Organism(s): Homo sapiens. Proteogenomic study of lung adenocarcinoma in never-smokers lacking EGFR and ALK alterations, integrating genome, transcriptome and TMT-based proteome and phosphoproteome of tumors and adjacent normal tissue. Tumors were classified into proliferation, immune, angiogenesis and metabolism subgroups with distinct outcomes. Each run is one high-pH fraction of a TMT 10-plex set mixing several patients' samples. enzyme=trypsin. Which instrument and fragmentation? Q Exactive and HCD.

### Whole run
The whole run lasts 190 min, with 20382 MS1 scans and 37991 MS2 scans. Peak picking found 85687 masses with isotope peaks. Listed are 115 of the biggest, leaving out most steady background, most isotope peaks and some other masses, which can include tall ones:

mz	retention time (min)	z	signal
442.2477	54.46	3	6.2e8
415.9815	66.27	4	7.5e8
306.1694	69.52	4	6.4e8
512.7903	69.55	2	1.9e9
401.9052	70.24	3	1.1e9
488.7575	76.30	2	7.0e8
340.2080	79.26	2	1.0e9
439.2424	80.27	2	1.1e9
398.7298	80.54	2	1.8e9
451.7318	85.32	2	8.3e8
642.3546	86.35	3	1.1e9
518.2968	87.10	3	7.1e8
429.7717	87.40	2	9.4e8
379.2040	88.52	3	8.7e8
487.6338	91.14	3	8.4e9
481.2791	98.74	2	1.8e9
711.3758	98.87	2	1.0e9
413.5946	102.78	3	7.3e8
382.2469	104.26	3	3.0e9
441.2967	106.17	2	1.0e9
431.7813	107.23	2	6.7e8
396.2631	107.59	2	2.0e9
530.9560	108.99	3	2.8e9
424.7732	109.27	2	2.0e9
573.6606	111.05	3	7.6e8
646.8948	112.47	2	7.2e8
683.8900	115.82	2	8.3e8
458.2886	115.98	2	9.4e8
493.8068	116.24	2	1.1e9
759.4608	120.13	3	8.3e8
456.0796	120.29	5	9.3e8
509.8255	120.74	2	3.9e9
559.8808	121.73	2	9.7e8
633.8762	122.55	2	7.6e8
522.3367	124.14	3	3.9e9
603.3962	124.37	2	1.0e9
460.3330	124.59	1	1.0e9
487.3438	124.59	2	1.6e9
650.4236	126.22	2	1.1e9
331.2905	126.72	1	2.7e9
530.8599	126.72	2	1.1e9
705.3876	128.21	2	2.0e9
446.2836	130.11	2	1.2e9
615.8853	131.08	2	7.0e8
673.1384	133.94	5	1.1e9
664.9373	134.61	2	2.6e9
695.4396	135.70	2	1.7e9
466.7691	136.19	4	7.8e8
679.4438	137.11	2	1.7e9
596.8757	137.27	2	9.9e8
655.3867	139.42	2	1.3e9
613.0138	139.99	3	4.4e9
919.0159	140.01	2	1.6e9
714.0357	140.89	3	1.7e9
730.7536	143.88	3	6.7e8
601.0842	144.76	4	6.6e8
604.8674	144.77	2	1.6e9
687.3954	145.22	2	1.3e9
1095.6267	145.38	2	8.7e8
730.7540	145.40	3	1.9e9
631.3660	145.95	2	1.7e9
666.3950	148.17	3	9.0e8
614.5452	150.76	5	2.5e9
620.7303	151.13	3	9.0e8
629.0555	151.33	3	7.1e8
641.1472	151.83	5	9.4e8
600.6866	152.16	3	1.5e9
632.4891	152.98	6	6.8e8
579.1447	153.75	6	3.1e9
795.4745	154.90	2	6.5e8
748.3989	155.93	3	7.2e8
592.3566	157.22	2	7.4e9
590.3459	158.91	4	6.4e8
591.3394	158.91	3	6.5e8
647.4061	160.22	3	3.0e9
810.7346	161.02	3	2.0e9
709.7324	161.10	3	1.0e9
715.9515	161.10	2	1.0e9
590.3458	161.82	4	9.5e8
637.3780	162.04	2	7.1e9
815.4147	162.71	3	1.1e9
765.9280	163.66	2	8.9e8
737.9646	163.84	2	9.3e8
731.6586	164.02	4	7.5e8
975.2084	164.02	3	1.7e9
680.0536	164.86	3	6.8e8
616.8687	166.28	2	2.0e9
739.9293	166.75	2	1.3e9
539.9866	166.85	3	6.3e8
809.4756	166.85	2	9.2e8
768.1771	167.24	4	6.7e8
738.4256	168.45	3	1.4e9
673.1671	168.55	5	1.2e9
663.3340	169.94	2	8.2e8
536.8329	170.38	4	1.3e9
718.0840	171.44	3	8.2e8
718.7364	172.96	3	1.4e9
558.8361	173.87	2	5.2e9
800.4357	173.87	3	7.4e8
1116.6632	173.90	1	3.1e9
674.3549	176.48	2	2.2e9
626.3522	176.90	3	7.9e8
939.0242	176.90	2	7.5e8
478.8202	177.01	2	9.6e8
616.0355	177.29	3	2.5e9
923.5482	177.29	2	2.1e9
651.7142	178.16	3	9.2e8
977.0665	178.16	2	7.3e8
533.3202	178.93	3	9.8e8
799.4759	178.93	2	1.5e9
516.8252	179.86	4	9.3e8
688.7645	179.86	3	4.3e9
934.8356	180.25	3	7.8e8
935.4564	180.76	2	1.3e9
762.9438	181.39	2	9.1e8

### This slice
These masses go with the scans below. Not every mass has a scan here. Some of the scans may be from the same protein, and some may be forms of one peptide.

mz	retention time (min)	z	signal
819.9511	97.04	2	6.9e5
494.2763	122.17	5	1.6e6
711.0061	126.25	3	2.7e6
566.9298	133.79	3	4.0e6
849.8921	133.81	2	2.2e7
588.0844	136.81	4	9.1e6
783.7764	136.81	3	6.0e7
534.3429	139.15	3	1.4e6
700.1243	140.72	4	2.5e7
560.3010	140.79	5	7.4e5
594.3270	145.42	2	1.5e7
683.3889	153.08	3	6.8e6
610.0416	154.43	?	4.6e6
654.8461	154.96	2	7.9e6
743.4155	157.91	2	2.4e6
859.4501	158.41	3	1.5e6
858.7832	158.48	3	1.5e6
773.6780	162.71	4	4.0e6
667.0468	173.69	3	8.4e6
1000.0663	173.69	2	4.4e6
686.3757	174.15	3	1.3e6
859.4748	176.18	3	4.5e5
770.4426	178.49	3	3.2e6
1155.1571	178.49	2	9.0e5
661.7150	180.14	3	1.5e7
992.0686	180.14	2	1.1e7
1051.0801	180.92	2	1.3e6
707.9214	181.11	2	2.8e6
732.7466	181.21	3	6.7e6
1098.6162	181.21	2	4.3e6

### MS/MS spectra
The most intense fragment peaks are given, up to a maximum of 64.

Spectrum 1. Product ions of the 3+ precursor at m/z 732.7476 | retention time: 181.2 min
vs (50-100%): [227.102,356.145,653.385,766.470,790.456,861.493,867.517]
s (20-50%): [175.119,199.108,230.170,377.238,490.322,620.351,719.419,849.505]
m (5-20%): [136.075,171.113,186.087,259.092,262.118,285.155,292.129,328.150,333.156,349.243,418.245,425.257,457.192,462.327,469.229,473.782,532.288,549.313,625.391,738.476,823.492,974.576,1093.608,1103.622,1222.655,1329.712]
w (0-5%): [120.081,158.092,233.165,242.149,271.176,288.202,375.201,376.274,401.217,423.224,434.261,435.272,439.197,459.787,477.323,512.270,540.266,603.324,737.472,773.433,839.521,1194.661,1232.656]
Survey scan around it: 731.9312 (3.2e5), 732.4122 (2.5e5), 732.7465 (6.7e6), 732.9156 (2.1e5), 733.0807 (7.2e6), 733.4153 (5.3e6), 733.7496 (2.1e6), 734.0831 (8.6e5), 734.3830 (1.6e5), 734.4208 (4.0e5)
Matches: {"[+229.1629]-FIYITPEELAAVANFIR": "99%"}
From: DDRGK domain-containing protein 1 (DDRGK1, Q96HY6)
Peaks accounted for:
  867.517 b5
  653.385 b3
  766.470 b4
  356.145 PEE internal
  790.456 y7
  227.102 PE internal
  861.493 y8
  490.322 b2
  377.238 b1
  620.351 y5
  719.419 y6
  199.108 TP internal
  175.119 y1
  849.505 b5-H2O
  230.170 cleaved tag
  549.313 y4
  1222.655 b8
  328.150 TPE internal
  974.576 y9
  1093.608 b7
  457.192 TPEE internal
  349.243 a1
  625.391 a3
  462.327 a2
  1103.622 y10
  532.288 y4-NH3
  333.156 ANF internal
  738.476 a4
  171.113 AV internal
  186.087 AN internal
  469.229 PEEL internal
  1329.712 y12
  418.245 y3-NH3
  136.075 immonium Y
  259.092 EE internal
  262.118 NF internal
  285.155 VAN internal
  120.081 immonium F
  435.272 y3
  271.176 y2-NH3
  1232.656 y11
  158.092 y1-NH3
  839.521 a5
  375.201 NFI internal
  288.202 y2
  773.433 y7-NH3
  242.149 AAV internal
  540.266 PEELA internal
  603.324 y5-NH3
  1194.661 a8

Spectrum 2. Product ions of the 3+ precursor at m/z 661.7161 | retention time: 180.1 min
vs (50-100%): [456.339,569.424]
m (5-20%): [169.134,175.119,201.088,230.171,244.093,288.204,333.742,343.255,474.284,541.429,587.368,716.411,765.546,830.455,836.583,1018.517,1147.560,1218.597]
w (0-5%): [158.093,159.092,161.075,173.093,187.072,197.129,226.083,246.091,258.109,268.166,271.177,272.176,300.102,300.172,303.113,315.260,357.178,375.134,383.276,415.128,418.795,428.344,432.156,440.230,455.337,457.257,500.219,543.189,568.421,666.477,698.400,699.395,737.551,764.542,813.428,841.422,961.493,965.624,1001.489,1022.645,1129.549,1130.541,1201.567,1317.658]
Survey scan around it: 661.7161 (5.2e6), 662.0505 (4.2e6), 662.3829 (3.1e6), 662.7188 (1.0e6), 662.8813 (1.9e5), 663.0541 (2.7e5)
Matches: {"[+229.1629]-LLIPVAEGMNEIWLR": "99%"}
From: Fermitin family homolog 2 (FERMT2, Q96AC1)
Peaks accounted for:
  569.424 b3
  456.339 b2
  343.255 b1
  765.546 b5
  1018.517 y8
  175.119 y1
  587.368 y4
  474.284 y3
  830.455 y6
  1218.597 y10
  169.134 PV-CO internal
  1147.560 y9
  541.429 a3
  230.171 cleaved tag
  836.583 b6
  716.411 y5
  288.204 y2
  244.093 NE internal
  201.088 AE internal
  197.129 PV internal
  428.344 a2
  315.260 a1
  159.092 immonium W
  457.257 y3-NH3
  961.493 y7
  272.176 IW-CO internal
  268.166 PVA internal
  258.109 AEG internal
  300.172 IW internal
  271.177 y2-NH3
  666.477 b4
  737.551 a5
  173.093 AE-CO internal
  357.178 NEI internal
  432.156 EGMN internal
  813.428 y6-NH3
  1022.645 b8
  226.083 NE-H2O internal
  1130.541 y9-NH3
  698.400 y5-H2O
  158.093 y1-NH3
  1129.549 y9-H2O
  246.091 MN internal
  965.624 b7
  1001.489 y8-NH3
  375.134 MNE internal
  1317.658 y11
  1201.567 y10-NH3
  303.113 GMN internal
  187.072 EG internal

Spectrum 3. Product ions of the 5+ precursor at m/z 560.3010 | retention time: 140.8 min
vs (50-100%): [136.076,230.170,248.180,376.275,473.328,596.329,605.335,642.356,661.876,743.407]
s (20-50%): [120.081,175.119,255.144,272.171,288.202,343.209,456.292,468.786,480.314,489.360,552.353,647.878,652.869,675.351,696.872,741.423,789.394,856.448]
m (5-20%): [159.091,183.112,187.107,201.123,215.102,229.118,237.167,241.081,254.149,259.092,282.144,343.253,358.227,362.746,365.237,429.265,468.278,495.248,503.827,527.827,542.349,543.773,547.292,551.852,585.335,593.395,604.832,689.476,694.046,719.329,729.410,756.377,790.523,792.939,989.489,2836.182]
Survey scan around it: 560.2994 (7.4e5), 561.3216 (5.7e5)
Matches: {"[+229.1629]-K[+229.1629]HPDADSLYVEEVDVGEIAPR": "99%"}
From: Aminoacyl tRNA synthase complex-interacting multifunctional protein 1 (AIMP1, Q12904)
Peaks accounted for:
  230.170 cleaved tag
  743.407 b9 2+
  661.876 b8 2+
  605.335 b7 2+
  136.076 immonium Y
  642.356 y6
  596.329 b7-H2O 2+
  456.292 y4
  175.119 y1
  468.786 b4 2+
  652.869 b8-H2O 2+
  343.209 y3
  856.448 y8
  255.144 y2-NH3
  741.423 y7
  272.171 y2
  585.335 y5
  362.746 b2 2+
  792.939 b10 2+
  259.092 EE internal
  183.112 SL-H2O internal
  229.118 VE internal
  241.081 EE-H2O internal
  215.102 VD internal
  201.123 SL internal
  187.107 VD-CO internal

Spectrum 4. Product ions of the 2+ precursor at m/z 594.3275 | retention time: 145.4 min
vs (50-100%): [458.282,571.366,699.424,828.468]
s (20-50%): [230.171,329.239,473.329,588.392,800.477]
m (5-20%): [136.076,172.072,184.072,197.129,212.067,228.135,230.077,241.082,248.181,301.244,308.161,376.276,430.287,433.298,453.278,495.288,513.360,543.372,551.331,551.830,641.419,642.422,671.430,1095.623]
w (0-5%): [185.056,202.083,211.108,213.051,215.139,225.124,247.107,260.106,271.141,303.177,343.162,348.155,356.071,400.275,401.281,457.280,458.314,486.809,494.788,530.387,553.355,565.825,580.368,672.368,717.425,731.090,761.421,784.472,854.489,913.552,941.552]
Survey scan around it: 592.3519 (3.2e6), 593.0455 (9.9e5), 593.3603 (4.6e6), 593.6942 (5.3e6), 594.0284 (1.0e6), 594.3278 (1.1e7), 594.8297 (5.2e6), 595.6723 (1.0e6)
Matches: {"[+229.1629]-LDLQEINN": "95%"}
From: Pigment epithelium-derived factor (SERPINF1, P36955)
Peaks accounted for:
  458.282 b2
  828.468 b5
  571.366 b3
  699.424 b4
  230.171 cleaved tag
  800.477 a5
  230.077 y2-NH3
  671.430 a4
  543.372 a3
  430.287 a2
  228.135 IN internal
  941.552 b6
  343.162 y3-NH3
  247.107 y2
  913.552 a6
  553.355 b3-H2O

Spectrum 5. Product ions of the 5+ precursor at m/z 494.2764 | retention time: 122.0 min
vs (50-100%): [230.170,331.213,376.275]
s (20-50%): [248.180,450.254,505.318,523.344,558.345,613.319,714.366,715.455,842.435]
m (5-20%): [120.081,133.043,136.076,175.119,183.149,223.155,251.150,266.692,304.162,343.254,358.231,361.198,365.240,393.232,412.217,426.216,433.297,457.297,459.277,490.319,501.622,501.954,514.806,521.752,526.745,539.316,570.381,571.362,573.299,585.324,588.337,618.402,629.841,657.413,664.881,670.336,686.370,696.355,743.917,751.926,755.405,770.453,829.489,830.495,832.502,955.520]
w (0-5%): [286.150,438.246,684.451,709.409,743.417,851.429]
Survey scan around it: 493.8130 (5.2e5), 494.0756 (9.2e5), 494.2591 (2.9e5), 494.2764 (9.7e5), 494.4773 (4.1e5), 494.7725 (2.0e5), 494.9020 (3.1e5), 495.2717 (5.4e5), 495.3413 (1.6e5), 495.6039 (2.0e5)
Matches: {"[+229.1629]-YGYTHLSAGELLRDERK[+229.1629] via the M+1 peak": "99%"}
From: UMP-CMP kinase (CMPK1, P30085)
Peaks accounted for:
  331.213 y3 2+
  230.170 cleaved tag
  376.275 y1
  714.366 b4
  613.319 b3
  450.254 b2
  696.355 b4-H2O
  585.324 a3
  539.316 y12 3+
  136.076 immonium Y
  686.370 a4
  501.954 y11 3+ isotope
  266.692 y2 2+
  426.216 b5 2+
  501.622 y11 3+
  365.240 a1
  393.232 b1
  223.155 HL-CO internal
  751.926 y11 2+
  743.917 y11-NH3 2+ isotope
  251.150 HL internal
  514.806 y6-NH3 2+
  851.429 b5
  286.150 ER internal
  743.417 y11-NH3 2+

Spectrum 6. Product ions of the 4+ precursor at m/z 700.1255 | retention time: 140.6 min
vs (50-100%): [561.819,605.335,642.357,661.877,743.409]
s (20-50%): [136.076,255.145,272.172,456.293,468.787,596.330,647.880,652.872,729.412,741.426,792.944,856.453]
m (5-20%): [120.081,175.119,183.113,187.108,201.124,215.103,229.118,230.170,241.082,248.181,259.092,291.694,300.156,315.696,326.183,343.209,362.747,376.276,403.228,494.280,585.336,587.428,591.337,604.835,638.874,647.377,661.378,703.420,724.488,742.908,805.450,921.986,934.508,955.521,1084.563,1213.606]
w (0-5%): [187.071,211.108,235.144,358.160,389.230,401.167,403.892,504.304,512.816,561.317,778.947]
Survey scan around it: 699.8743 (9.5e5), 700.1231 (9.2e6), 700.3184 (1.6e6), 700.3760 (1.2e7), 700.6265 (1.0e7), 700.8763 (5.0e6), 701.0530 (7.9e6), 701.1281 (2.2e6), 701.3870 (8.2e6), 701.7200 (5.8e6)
Same neutral mass as scan 3, in a different charge state and at about the same time. The peaks in common include scan 3's y1, y2, y3, y4, y5, y6, y7 and y8.
Matches: {"[+229.1629]-K[+229.1629]HPDADSLYVEEVDVGEIAPR": "99%"}
From: Aminoacyl tRNA synthase complex-interacting multifunctional protein 1 (AIMP1, Q12904)
Peaks accounted for:
  743.409 b9 2+
  661.877 b8 2+
  642.357 y6
  605.335 b7 2+
  561.819 b6 2+
  856.453 y8
  652.872 b8-H2O 2+
  741.426 y7
  596.330 b7-H2O 2+
  468.787 b4 2+
  136.076 immonium Y
  456.293 y4
  255.145 y2-NH3
  792.944 b10 2+
  272.172 y2
  343.209 y3
  230.170 cleaved tag
  955.521 y9
  175.119 y1
  585.336 y5
  362.747 b2 2+
  229.118 VE internal
  259.092 EE internal
  724.488 b2
  587.428 b1
  241.082 EE-H2O internal
  921.986 b12 2+
  201.124 SL internal
  187.108 VD-CO internal
  1084.563 y10
  300.156 GEI internal
  215.103 VD internal
  326.183 y3-NH3
  1213.606 y11
  183.113 SL-H2O internal
  504.304 b5 2+
  211.108 VE-H2O internal
  187.071 DA internal
  358.160 VEE internal
  401.167 DVGE internal
  403.892 b7 3+

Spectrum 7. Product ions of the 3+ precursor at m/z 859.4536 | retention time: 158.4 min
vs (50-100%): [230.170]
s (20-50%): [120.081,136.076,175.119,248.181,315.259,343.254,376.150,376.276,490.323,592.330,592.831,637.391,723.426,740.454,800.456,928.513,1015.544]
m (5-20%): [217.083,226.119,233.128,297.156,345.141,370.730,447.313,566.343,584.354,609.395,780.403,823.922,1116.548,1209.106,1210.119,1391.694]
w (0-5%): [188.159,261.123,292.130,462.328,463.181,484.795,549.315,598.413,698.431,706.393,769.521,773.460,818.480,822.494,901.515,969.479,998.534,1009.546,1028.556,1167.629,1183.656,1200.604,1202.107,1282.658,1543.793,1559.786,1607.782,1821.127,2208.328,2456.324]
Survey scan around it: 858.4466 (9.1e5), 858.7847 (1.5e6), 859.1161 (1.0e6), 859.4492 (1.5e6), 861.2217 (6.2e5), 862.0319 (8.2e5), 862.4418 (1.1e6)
Matches: {"[+229.1629]-IFFYQSPYDSEQ[+0.9840]VPQALRR via the M+2 peak": "85%", "other": "15%"}
From: Neutrophil cytosol factor 4 (NCF4, Q15080)
Peaks accounted for:
  230.170 cleaved tag
  175.119 y1
  637.391 b3
  136.076 immonium Y
  723.426 y6-NH3
  343.254 b1
  592.831 y10 2+
  490.323 b2
  315.259 a1
  800.456 b4
  928.513 b5
  740.454 y6
  120.081 immonium F
  376.150 PYD internal
  1015.544 b6
  370.730 y6 2+
  297.156 PQA internal
  566.343 PQALR internal
  233.128 PY-CO internal
  609.395 a3
  1116.548 y18 2+
  226.119 PQ internal
  823.922 y14 2+
  217.083 SE internal
  780.403 y13 2+
  549.315 y9 2+
  484.795 y8 2+
  261.123 PY internal
  1167.629 y10-NH3
  822.494 y7-NH3
  1559.786 y13
  292.130 YQ internal
  998.534 b6-NH3
  463.181 SPYD internal
  462.328 a2
  1200.604 b18 2+
  969.479 y16 2+
  1282.658 y11-NH3

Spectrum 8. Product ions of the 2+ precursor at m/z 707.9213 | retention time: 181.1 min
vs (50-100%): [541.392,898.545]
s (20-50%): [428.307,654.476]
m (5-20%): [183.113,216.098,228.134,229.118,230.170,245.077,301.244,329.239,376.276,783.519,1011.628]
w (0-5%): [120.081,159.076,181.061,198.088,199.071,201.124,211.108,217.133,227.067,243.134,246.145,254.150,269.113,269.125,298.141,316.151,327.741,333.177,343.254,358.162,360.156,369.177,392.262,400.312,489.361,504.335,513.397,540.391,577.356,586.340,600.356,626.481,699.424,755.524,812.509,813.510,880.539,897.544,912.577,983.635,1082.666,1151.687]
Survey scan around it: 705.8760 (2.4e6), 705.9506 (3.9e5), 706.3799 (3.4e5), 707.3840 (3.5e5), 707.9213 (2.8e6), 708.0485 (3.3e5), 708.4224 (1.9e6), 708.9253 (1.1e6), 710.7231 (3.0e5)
Matches: {"[+229.1629]-VVLLEDLASQV": "99%"}
From: DDRGK domain-containing protein 1 (DDRGK1, Q96HY6)
Peaks accounted for:
  898.545 b6
  541.392 b3
  654.476 b4
  428.307 b2
  329.239 b1
  783.519 b5
  229.118 y2-NH3
  228.134 y2-H2O
  230.170 cleaved tag
  216.098 SQ internal
  1011.628 b7
  301.244 a1
  245.077 ED internal
  358.162 LED internal
  1082.666 b8
  316.151 y3-NH3
  227.067 ED-H2O internal
  400.312 a2
  513.397 a3
  246.145 y2
  243.134 LE internal
  983.635 a7
  159.076 AS internal
  880.539 b6-H2O
  198.088 SQ-H2O internal
  1151.687 b9-H2O
  755.524 a5
  333.177 y3
  626.481 a4

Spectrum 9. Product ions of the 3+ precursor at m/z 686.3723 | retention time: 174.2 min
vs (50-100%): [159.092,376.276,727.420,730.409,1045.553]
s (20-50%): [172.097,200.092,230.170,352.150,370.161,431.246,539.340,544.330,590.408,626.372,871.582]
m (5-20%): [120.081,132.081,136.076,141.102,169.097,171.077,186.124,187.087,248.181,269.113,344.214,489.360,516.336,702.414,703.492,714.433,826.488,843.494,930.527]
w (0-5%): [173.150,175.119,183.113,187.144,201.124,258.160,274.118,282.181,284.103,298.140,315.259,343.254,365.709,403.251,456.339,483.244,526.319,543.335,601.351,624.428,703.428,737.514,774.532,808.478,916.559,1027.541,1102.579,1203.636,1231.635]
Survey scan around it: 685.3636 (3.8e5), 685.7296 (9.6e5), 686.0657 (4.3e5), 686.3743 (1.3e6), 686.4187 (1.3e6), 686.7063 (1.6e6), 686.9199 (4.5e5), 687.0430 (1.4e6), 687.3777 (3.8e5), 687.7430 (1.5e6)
Matches: {"[+229.1629]-NSLWLSDWVTSYK[+229.1629]": "99%"}
From: Inactive carboxypeptidase-like protein X2 (CPXM2, Q8N436)
Peaks accounted for:
  159.092 immonium W
  376.276 y1
  1045.553 b7
  730.409 b4
  727.420 y4
  544.330 b3
  230.170 cleaved tag
  352.150 TSY internal
  626.372 y3
  539.340 y2
  431.246 b2
  843.494 b5
  702.414 a4
  344.214 b1
  826.488 y5
  136.076 immonium Y
  930.527 b6
  516.336 a3
  1027.541 b7-H2O
  526.319 b3-H2O
  201.124 SL internal
  403.251 a2
  1231.635 b8
  808.478 y5-H2O
  183.113 SL-H2O internal
  1203.636 a8

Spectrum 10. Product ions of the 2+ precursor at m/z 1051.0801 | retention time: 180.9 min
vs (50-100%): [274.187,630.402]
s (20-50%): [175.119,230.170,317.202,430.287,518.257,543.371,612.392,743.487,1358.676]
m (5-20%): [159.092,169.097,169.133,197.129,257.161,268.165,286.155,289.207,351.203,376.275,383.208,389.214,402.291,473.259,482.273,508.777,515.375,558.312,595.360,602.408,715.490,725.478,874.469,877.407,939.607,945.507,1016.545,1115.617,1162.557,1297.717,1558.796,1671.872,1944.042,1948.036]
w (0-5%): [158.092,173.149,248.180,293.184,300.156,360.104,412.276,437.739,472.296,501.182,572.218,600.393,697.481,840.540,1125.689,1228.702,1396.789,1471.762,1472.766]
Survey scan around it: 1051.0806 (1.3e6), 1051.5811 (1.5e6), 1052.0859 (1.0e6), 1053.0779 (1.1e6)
Matches: {"[+229.1629]-SLLSLPVWVLMDEDVR": "99%"}
From: Neutrophil cytosol factor 4 (NCF4, Q15080)
Peaks accounted for:
  274.187 y2
  630.402 b4
  317.202 b1
  430.287 b2
  543.371 b3
  230.170 cleaved tag
  1358.676 y11
  743.487 b5
  175.119 y1
  612.392 b4-H2O
  518.257 y4
  402.291 a2
  725.478 b5-H2O
  939.607 b7
  159.092 immonium W
  383.208 PVW internal
  1558.796 y13
  289.207 a1
  715.490 a5
  257.161 y2-NH3
  602.408 a4
  515.375 a3
  1671.872 y14
  1162.557 y9
  197.129 PV internal
  482.273 PVWV internal
  389.214 y3
  169.133 PV-CO internal
  595.360 PVWVL internal
  286.155 VW internal
  877.407 y7
  1472.766 y12 isotope
  158.092 y1-NH3
  840.540 b6
  360.104 DED internal
  1125.689 b8
  412.276 b2-H2O
  1471.762 y12

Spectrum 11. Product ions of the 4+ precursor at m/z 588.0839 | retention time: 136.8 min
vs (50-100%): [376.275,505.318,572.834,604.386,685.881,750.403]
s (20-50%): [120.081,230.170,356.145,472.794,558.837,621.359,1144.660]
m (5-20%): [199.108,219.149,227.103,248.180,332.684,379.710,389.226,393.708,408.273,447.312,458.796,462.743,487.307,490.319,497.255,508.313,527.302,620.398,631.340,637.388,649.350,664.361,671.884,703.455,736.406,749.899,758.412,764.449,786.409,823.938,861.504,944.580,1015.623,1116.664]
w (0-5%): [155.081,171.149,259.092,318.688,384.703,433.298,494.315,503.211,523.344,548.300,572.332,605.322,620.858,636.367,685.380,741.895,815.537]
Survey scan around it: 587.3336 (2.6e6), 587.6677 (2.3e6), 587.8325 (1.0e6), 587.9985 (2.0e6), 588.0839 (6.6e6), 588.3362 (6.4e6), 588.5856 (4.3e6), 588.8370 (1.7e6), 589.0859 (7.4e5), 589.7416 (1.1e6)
Matches: {"[+229.1629]-K[+229.1629]VEEAEPEEFVVEK[+229.1629]": "99%"}
From: Chromobox protein homolog 3 (CBX3, Q13185)
Peaks accounted for:
  572.834 b6 2+
  750.403 b9 2+
  505.318 y2
  604.386 y3
  685.881 b8 2+
  376.275 y1
  120.081 immonium F
  230.170 cleaved tag
  1144.660 b6
  621.359 b7 2+
  356.145 EPE internal
  472.794 b4 2+
  227.103 EP internal
  508.313 b5 2+
  703.455 y4
  487.307 y2-H2O
  823.938 b10 2+
  1015.623 b5
  199.108 EP-CO internal
  408.273 b3 2+
  1116.664 a6
  944.580 b4
  503.211 PEEF internal
  815.537 b3
  259.092 EE internal
  741.895 b9-NH3 2+

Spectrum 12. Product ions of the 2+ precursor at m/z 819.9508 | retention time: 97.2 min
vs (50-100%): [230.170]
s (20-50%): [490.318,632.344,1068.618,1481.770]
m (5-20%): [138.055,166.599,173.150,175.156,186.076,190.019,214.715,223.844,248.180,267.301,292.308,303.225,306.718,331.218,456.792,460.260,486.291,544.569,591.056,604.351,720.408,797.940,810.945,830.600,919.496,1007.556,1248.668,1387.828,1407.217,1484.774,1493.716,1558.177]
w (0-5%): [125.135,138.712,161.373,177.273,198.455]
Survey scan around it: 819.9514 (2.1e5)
Matches: {"[+229.1629]-TETASTVTENK[+229.1629]": "70%", "other": "30%"}
From: Tyrosine-protein phosphatase non-receptor type substrate 1 (SIRPA, P78324), if the peptide is right
Peaks accounted for:
  230.170 cleaved tag
  490.318 y2
  632.344 b4
  919.496 b7
  1007.556 y7
  720.408 y4
  810.945 prec-H2O 2+
  460.260 b2
  331.218 b1
  604.351 a4
  303.225 a1

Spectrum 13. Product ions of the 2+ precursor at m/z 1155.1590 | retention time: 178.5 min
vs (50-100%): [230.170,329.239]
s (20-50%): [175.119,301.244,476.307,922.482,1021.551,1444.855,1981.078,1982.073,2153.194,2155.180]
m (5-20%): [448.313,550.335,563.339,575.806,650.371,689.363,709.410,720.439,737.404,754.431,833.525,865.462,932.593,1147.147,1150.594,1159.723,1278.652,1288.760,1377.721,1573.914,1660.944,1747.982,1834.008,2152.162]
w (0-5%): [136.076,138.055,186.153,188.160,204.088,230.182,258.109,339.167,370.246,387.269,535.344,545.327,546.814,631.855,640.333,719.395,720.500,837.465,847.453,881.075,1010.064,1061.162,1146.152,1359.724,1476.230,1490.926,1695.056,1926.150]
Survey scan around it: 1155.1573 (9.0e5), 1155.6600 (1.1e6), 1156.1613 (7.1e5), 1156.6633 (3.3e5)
Matches: {"[+229.1629]-VFSSSQGVEQVVLGLYIVR": "99%"}
From: U6 snRNA-associated Sm-like protein LSm8 (LSM8, O95777)
Peaks accounted for:
  230.170 cleaved tag
  329.239 b1
  301.244 a1
  476.307 b2
  1982.073 y18 isotope
  175.119 y1
  1981.078 y18
  1021.551 b8
  922.482 b7
  1444.855 y13
  650.371 b4
  1834.008 y17
  563.339 b3
  865.462 b6
  720.439 y6
  1288.760 y11
  833.525 y7
  1278.652 b10
  932.593 y8
  1377.721 b11
  1150.594 b9
  1159.723 y10
  448.313 a2
  550.335 y4
  709.410 a5
  737.404 b5
  719.395 b5-H2O
  136.076 immonium Y
  535.344 a3
  1146.152 prec-H2O 2+
  847.453 b6-H2O
  370.246 y3-NH3
  545.327 b3-H2O
  837.465 a6
  258.109 EQ internal
  387.269 y3

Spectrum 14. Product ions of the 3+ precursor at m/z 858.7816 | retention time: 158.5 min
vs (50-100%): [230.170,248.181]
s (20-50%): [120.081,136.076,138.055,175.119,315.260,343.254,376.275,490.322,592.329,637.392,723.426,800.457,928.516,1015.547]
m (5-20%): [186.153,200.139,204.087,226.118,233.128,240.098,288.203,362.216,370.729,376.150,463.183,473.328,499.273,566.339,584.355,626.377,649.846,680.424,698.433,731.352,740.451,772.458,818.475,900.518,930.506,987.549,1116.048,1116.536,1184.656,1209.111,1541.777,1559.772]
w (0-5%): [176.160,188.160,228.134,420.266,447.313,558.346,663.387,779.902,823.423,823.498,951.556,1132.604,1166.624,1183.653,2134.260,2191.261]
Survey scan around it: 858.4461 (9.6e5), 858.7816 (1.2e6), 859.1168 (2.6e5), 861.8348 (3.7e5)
Matches: {"[+229.1629]-IFFYQSPYDSEQVPQALRR via the M+1 peak": "99%"}
From: Neutrophil cytosol factor 4 (NCF4, Q15080)
Peaks accounted for:
  230.170 cleaved tag
  637.392 b3
  175.119 y1
  723.426 y6-NH3
  592.329 y10 2+
  490.322 b2
  800.457 b4
  136.076 immonium Y
  928.516 b5
  343.254 b1
  1015.547 b6
  120.081 immonium F
  315.260 a1
  740.451 y6
  370.729 y6 2+
  376.150 PYD internal
  1116.048 y18 2+
  566.339 PQALR internal
  226.118 PQ internal
  200.139 QV-CO internal
  463.183 SPYD internal
  1541.777 y13-NH3
  772.458 a4
  900.518 a5
  987.549 a6
  1184.656 y10 isotope
  362.216 y6-NH3 2+
  626.377 y5-NH3
  649.846 y11 2+
  1183.653 y10
  420.266 y7 2+
  823.423 y14 2+
  1166.624 y10-NH3
  228.134 QV internal
  779.902 y13 2+

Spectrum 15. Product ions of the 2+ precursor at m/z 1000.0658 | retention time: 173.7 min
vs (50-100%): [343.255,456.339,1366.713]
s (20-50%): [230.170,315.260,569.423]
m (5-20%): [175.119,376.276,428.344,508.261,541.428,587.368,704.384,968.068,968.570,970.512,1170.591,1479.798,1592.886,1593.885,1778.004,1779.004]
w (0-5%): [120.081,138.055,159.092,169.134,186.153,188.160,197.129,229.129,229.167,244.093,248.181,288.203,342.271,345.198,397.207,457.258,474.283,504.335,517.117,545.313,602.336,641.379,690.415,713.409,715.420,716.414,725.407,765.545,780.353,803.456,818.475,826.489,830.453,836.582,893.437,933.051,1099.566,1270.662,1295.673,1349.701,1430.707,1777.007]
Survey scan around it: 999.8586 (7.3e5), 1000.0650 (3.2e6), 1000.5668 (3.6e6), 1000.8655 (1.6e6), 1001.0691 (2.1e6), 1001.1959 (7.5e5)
Relative to scan 2, the neutral mass is about 15.99 Da heavier. The peaks in common include scan 2's b5, b6, y1, y2, y3, y4, y5 and y6.
Matches: {"[+229.1629]-LLIPVAEGM[+15.9949]NEIWLR": "99%"}
From: Fermitin family homolog 2 (FERMT2, Q96AC1)
Peaks accounted for:
  456.339 b2
  343.255 b1
  1366.713 y12-CH4SO
  230.170 cleaved tag
  569.423 b3
  315.260 a1
  428.344 a2
  968.570 prec-CH4SO 2+ isotope
  541.428 a3
  175.119 y1
  1593.885 y14-CH4SO isotope
  970.512 y8-CH4SO
  968.068 prec-CH4SO 2+
  1479.798 y13-CH4SO
  587.368 y4
  1592.886 y14-CH4SO
  1170.591 y10-CH4SO
  169.134 PV-CO internal
  159.092 immonium W
  1430.707 y12
  765.545 b5
  457.258 y3-NH3
  397.207 PVAE internal
  197.129 PV internal
  244.093 NE internal
  474.283 y3
  836.582 b6
  830.453 y6
  716.414 y5
  288.203 y2

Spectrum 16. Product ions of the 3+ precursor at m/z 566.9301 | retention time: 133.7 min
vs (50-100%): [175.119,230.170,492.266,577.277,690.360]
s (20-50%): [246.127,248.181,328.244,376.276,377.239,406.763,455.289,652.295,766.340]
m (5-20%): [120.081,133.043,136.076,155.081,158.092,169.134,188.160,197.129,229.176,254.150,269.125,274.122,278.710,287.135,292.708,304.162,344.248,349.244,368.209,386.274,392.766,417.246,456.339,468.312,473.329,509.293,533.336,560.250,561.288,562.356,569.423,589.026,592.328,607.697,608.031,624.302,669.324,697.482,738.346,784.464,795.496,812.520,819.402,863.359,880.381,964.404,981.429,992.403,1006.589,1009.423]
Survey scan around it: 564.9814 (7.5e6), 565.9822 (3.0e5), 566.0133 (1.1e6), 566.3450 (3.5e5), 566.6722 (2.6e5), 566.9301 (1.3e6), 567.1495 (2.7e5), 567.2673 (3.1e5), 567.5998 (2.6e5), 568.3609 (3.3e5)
Matches: {"[+229.1629]-FDC[+57.0215]NNEIC[+57.0215]IER": "99%"}
From: UMP-CMP kinase (CMPK1, P30085)
Peaks accounted for:
  230.170 cleaved tag
  577.277 y4
  492.266 b2
  175.119 y1
  690.360 y5
  246.127 IC[+57.0215]-CO internal
  377.239 b1
  766.340 b4
  652.295 b3
  417.246 y3
  274.122 IC[+57.0215] internal
  133.043 immonium C(cam)
  304.162 y2
  880.381 b5
  624.302 a3
  120.081 immonium F
  819.402 y6
  560.250 y4-NH3
  158.092 y1-NH3
  1009.423 b6
  287.135 y2-NH3
  349.244 a1
  738.346 a4
  992.403 b6-NH3
  981.429 a6
  863.359 b5-NH3

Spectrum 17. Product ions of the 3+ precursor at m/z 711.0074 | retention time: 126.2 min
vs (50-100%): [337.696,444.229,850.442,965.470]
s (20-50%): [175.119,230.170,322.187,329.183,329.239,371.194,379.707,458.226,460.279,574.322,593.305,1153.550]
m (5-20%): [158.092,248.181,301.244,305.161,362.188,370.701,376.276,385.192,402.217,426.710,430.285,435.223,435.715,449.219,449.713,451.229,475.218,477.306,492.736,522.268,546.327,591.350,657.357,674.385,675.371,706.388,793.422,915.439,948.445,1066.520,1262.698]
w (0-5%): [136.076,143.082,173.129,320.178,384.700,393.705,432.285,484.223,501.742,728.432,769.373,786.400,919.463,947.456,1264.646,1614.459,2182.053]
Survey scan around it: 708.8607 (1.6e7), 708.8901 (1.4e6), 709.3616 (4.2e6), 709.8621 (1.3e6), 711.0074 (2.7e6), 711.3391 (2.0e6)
Matches: {"[+229.1629]-VMNM[+15.9949]EESTNGSLAAEFR": "99%"}
From: Signal transducer and activator of transcription 1-alpha/beta (STAT1, P42224)
Peaks accounted for:
  850.442 y8
  322.187 y2
  230.170 cleaved tag
  329.183 GSLA internal
  329.239 b1
  593.305 y5
  574.322 b3
  175.119 y1
  460.279 b2
  522.268 y4
  706.388 y6
  793.422 y7
  657.357 b4-CH4SO
  915.439 b6-CH4SO
  301.244 a1
  305.161 y2-NH3
  158.092 y1-NH3
  451.229 y3
  546.327 a3
  786.400 b5-CH4SO
  432.285 a2
  947.456 y9-NH3

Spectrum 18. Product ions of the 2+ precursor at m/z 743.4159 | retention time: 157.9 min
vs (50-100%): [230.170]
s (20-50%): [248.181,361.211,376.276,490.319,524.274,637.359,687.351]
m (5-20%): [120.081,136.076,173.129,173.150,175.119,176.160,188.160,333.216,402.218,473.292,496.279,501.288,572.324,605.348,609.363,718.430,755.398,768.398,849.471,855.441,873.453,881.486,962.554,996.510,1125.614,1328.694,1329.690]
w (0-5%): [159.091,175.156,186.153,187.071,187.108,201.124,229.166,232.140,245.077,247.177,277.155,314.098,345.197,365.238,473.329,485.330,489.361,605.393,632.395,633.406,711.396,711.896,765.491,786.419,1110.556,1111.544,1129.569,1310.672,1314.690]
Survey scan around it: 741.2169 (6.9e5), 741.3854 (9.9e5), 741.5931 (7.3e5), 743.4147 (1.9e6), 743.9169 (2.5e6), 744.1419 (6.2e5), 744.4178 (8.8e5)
Matches: {"[+229.1629]-MYLMLDNK[+229.1629]": "99%"}
From: Signal transducer and activator of transcription 1-alpha/beta (STAT1, P42224)
Peaks accounted for:
  230.170 cleaved tag
  490.319 y2
  524.274 b2
  361.211 b1
  376.276 y1
  637.359 b3
  333.216 a1
  768.398 b4
  996.510 b6
  605.348 y3
  849.471 y5
  496.279 a2
  473.292 y2-NH3
  718.430 y4
  609.363 a3
  1125.614 y7
  962.554 y6
  136.076 immonium Y
  881.486 b5
  1110.556 b7
  277.155 YL internal

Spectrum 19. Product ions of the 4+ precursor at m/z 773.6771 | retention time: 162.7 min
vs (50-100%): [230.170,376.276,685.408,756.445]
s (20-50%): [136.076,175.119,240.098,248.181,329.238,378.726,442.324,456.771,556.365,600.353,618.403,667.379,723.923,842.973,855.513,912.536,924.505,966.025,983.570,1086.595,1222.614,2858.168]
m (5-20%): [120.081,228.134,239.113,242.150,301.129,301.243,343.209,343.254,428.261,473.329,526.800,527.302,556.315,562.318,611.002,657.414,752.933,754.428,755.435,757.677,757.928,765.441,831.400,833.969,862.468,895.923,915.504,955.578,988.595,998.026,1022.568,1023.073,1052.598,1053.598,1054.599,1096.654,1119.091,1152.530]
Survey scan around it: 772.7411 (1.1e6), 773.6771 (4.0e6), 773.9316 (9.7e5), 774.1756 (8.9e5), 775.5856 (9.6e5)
Matches: {"[+229.1629]-VLNEAVGALM[+15.9949]YHTITLTREDLEK[+229.1629] via the M+1 peak": "99%"}
From: C-terminal-binding protein 1 (CTBP1, Q13363)
Peaks accounted for:
  756.445 b5
  685.408 b4
  230.170 cleaved tag
  376.276 y1
  842.973 y12 2+
  924.505 y13 2+
  618.403 y3
  983.570 b8
  912.536 b7
  966.025 y14-CH4SO 2+
  556.365 b3
  723.923 y10 2+
  329.238 b1
  855.513 b6
  442.324 b2
  667.379 y9 2+
  136.076 immonium Y
  1096.654 b9
  833.969 y12-H2O 2+
  228.134 LN internal
  301.243 a1
  765.441 y11-H2O 2+
  562.318 y12 3+
  242.150 GAL internal
  657.414 a4
  998.026 y14 2+
  915.504 y13-H2O 2+
  955.578 a8
  239.113 HT internal
  862.468 y5
  301.129 YH internal

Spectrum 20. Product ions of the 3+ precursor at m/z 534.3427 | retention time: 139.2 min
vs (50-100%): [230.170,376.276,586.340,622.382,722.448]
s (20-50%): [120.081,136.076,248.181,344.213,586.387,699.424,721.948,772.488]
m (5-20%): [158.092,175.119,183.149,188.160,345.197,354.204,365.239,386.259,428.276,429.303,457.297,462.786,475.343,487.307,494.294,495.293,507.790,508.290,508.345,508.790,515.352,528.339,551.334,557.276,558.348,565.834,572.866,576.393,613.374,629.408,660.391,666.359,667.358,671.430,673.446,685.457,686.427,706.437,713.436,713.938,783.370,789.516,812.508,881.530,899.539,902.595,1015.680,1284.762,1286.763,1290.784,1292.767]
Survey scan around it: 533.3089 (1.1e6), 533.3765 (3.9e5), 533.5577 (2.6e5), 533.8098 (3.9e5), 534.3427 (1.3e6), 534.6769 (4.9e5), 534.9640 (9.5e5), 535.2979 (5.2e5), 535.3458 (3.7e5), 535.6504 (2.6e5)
Matches: {"[+229.1629]-NLELLSVARK[+229.1629]": "99%"}
From: Large ribosomal subunit protein uL18m (MRPL18, Q9H0U6)
Peaks accounted for:
  230.170 cleaved tag
  586.340 b3
  376.276 y1
  699.424 b4
  586.387 y3-NH3
  772.488 y5-NH3
  344.213 b1
  457.297 b2
  508.345 y7 2+
  812.508 b5
  899.539 b6
  629.408 y9 2+
  789.516 y5
  515.352 y2-NH3
  881.530 b6-H2O
  685.457 y4-NH3
  902.595 y6
  528.339 prec-H2O 3+
  572.866 y8 2+
  671.430 a4
  613.374 b9 2+
  1015.680 y7
  386.259 y5-H2O 2+
  558.348 a3
  429.303 a2
Probable co-eluting peptide: [+229.1629]-DPDPEFPTVK[+229.1629] (3+), giving y2 475.343, b3 557.276, y3 576.393, y4 673.446, b5 783.370

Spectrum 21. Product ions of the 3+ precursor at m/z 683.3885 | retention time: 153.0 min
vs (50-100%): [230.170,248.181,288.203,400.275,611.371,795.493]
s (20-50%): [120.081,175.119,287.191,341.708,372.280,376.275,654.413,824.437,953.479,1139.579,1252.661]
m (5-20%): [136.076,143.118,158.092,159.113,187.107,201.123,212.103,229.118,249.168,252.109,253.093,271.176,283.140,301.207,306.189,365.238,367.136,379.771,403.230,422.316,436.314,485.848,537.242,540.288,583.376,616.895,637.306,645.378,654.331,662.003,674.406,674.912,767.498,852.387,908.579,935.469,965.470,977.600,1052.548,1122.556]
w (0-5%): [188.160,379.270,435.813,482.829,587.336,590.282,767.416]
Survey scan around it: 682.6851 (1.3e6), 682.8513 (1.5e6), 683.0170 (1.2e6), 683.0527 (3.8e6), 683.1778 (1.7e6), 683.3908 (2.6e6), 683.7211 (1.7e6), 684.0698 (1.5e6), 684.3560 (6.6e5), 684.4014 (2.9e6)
Matches: {"[+229.1629]-GIPNAIISVEGINHDIR via the M+1 peak": "99%"}
From: Inactive carboxypeptidase-like protein X2 (CPXM2, Q8N436)
Peaks accounted for:
  400.275 b2
  611.371 b4
  288.203 y2
  230.170 cleaved tag
  795.493 b6
  1139.579 y10
  824.437 y7
  175.119 y1
  953.479 y8
  372.280 a2
  1252.661 y11
  287.191 b1
  212.103 PN internal
  159.113 SV-CO internal
  654.331 y5
  767.498 a6
  1052.548 y9
  253.093 HD internal
  158.092 y1-NH3
  201.123 IS internal
  367.136 NHD internal
  283.140 PNA internal
  977.600 b8-H2O
  540.288 y4
  187.107 SV internal
  403.230 y3
  252.109 NH internal
  908.579 b7
  637.306 y5-NH3
  583.376 a4
  229.118 VE internal
  271.176 y2-NH3
  935.469 y8-H2O
  1122.556 y10-NH3
  767.416 y6

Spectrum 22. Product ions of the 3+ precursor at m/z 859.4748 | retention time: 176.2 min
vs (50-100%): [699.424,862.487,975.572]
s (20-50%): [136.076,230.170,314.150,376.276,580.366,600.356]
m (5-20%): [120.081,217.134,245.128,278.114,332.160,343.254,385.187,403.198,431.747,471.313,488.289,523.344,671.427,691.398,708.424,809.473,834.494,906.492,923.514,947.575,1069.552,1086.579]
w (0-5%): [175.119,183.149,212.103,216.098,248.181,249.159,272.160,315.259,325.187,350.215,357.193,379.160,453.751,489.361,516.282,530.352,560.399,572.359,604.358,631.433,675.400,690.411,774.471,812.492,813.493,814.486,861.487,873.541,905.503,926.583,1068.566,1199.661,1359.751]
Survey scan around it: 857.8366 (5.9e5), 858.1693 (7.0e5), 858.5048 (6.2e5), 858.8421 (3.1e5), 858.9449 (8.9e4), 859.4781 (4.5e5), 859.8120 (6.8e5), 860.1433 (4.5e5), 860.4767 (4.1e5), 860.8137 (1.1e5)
Matches: {"[+229.1629]-IQEVYIPFSAIYNTQGFK[+229.1629]": "99%"}
From: Phospholipase D1 (PLD1, Q13393)
Peaks accounted for:
  862.487 b5
  975.572 b6
  699.424 b4
  580.366 y3
  376.276 y1
  314.150 PFS-H2O internal
  600.356 b3
  230.170 cleaved tag
  136.076 immonium Y
  217.134 PF-CO internal
  923.514 y6
  1086.579 y7
  809.473 y5
  523.344 y2
  708.424 y4
  332.160 PFS internal
  245.128 PF internal
  834.494 a5
  471.313 b2
  343.254 b1
  947.575 a6
  906.492 y6-NH3
  1069.552 y7-NH3
  691.398 y4-NH3
  403.198 PFSA internal
  671.427 a4
  120.081 immonium F
  278.114 YN internal
  315.259 a1
  572.359 a3
  216.098 NT internal
  1068.566 y7-H2O
  379.160 YNT internal
  1199.661 y8
  516.282 PFSAI internal
  905.503 y6-H2O
  272.160 SAI internal
  453.751 y6-NH3 2+
  1359.751 b10-H2O
  690.411 y4-H2O

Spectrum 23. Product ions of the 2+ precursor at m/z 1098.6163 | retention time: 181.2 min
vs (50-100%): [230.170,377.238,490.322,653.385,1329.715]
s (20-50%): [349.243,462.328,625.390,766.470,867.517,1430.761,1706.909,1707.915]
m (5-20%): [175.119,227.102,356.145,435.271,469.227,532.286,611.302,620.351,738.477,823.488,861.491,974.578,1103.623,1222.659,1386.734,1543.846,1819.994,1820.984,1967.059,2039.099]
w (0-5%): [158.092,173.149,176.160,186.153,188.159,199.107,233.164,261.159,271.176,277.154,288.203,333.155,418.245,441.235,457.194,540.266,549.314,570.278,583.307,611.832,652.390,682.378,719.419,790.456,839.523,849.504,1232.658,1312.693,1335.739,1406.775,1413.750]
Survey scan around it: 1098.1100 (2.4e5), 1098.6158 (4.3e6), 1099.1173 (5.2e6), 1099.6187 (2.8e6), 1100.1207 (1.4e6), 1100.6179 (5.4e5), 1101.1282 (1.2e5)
Same neutral mass as scan 1, at another charge and at about the same time. Shared peaks include that scan's y5, y6, y7, y8, y9, y10, y11 and y12.
Matches: {"[+229.1629]-FIYITPEELAAVANFIR": "99%"}
From: DDRGK domain-containing protein 1 (DDRGK1, Q96HY6)
Peaks accounted for:
  377.238 b1
  653.385 b3
  490.322 b2
  230.170 cleaved tag
  1329.715 y12
  766.470 b4
  349.243 a1
  867.517 b5
  1707.915 y15 isotope
  1430.761 y13
  462.328 a2
  1706.909 y15
  625.390 a3
  356.145 PEE internal
  1543.846 y14
  175.119 y1
  1820.984 y16 isotope
  974.578 y9
  1819.994 y16
  227.102 PE internal
  469.227 PEEL internal
  1103.623 y10
  611.302 PEELAA internal
  861.491 y8
  738.477 a4
  1222.659 b8
  620.351 y5
  532.286 y4-NH3
  435.271 y3
  1312.693 y12-NH3
  540.266 PEELA internal
  839.523 a5
  790.456 y7
  271.176 y2-NH3
  277.154 IY internal
  418.245 y3-NH3
  719.419 y6
  233.164 FI-CO internal
  199.107 TP internal
  158.092 y1-NH3
  849.504 b5-H2O
  1232.658 y11
  549.314 y4
  457.194 TPEE internal
  261.159 FI internal
  441.235 ITPE internal
  1335.739 b9
  1406.775 b10
  333.155 ANF internal
  288.203 y2

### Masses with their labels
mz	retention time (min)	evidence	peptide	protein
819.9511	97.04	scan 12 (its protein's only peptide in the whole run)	[+229.1629]-TETASTVTENK[+229.1629] (uncertain)	SIRPA, if the peptide is right (rests on one peptide)
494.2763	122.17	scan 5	[+229.1629]-YGYTHLSAGELLRDERK[+229.1629] via the M+1 peak	CMPK1
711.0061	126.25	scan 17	[+229.1629]-VMNM[+15.9949]EESTNGSLAAEFR	STAT1
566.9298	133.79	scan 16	[+229.1629]-FDC[+57.0215]NNEIC[+57.0215]IER	CMPK1
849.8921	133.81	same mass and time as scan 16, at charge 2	[+229.1629]-FDC[+57.0215]NNEIC[+57.0215]IER	CMPK1
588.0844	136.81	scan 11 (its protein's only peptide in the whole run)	[+229.1629]-K[+229.1629]VEEAEPEEFVVEK[+229.1629]	CBX3 (rests on one peptide)
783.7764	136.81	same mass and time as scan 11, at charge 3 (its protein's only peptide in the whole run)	[+229.1629]-K[+229.1629]VEEAEPEEFVVEK[+229.1629]	CBX3 (rests on one peptide)
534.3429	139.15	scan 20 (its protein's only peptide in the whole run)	[+229.1629]-NLELLSVARK[+229.1629]	MRPL18 (rests on one peptide)
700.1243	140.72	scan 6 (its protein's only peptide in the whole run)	[+229.1629]-K[+229.1629]HPDADSLYVEEVDVGEIAPR	AIMP1 (rests on one peptide)
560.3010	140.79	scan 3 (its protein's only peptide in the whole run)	[+229.1629]-K[+229.1629]HPDADSLYVEEVDVGEIAPR	AIMP1 (rests on one peptide)
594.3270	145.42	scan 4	[+229.1629]-LDLQEINN	SERPINF1
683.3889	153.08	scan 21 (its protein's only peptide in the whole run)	[+229.1629]-GIPNAIISVEGINHDIR via the M+1 peak	CPXM2 (rests on one peptide)
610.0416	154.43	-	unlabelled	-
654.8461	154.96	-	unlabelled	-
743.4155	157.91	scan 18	[+229.1629]-MYLMLDNK[+229.1629]	STAT1
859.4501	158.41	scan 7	[+229.1629]-IFFYQSPYDSEQ[+0.9840]VPQALRR via the M+2 peak	NCF4
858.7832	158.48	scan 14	[+229.1629]-IFFYQSPYDSEQVPQALRR via the M+1 peak	NCF4
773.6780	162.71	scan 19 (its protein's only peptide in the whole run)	[+229.1629]-VLNEAVGALM[+15.9949]YHTITLTREDLEK[+229.1629] via the M+1 peak	CTBP1 (rests on one peptide)
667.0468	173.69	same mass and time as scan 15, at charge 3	[+229.1629]-LLIPVAEGM[+15.9949]NEIWLR	FERMT2
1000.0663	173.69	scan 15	[+229.1629]-LLIPVAEGM[+15.9949]NEIWLR	FERMT2
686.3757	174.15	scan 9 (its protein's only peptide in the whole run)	[+229.1629]-NSLWLSDWVTSYK[+229.1629]	CPXM2 (rests on one peptide)
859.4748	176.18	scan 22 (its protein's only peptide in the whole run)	[+229.1629]-IQEVYIPFSAIYNTQGFK[+229.1629]	PLD1 (rests on one peptide)
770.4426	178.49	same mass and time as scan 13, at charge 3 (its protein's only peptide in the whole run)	[+229.1629]-VFSSSQGVEQVVLGLYIVR	LSM8 (rests on one peptide)
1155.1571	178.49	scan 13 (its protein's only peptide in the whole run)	[+229.1629]-VFSSSQGVEQVVLGLYIVR	LSM8 (rests on one peptide)
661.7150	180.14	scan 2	[+229.1629]-LLIPVAEGMNEIWLR	FERMT2
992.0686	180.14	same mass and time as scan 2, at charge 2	[+229.1629]-LLIPVAEGMNEIWLR	FERMT2
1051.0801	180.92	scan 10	[+229.1629]-SLLSLPVWVLMDEDVR	NCF4
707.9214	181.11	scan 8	[+229.1629]-VVLLEDLASQV	DDRGK1
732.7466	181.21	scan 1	[+229.1629]-FIYITPEELAAVANFIR	DDRGK1
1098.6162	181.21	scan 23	[+229.1629]-FIYITPEELAAVANFIR	DDRGK1

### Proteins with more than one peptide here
- Scans 1, 8 and 23: 2 peptides of DDRGK domain-containing protein 1 (DDRGK1, Q96HY6). These scans cover residues 228-238 and 268-284 of its 314 residues.
- Scans 5 and 16: 2 peptides of UMP-CMP kinase (CMPK1, P30085). These scans cover residues 27-43 and 120-130 of its 196 residues.
- Scans 7, 10 and 14: 2 peptides of Neutrophil cytosol factor 4 (NCF4, Q15080). These scans cover residues 115-149 of its 339 residues.
- Scans 9 and 21: 2 peptides of Inactive carboxypeptidase-like protein X2 (CPXM2, Q8N436). These scans cover residues 214-226 and 655-671 of its 756 residues.
- Scans 17 and 18: 2 peptides of Signal transducer and activator of transcription 1-alpha/beta (STAT1, P42224). These scans cover residues 202-209 and 389-405 of its 750 residues.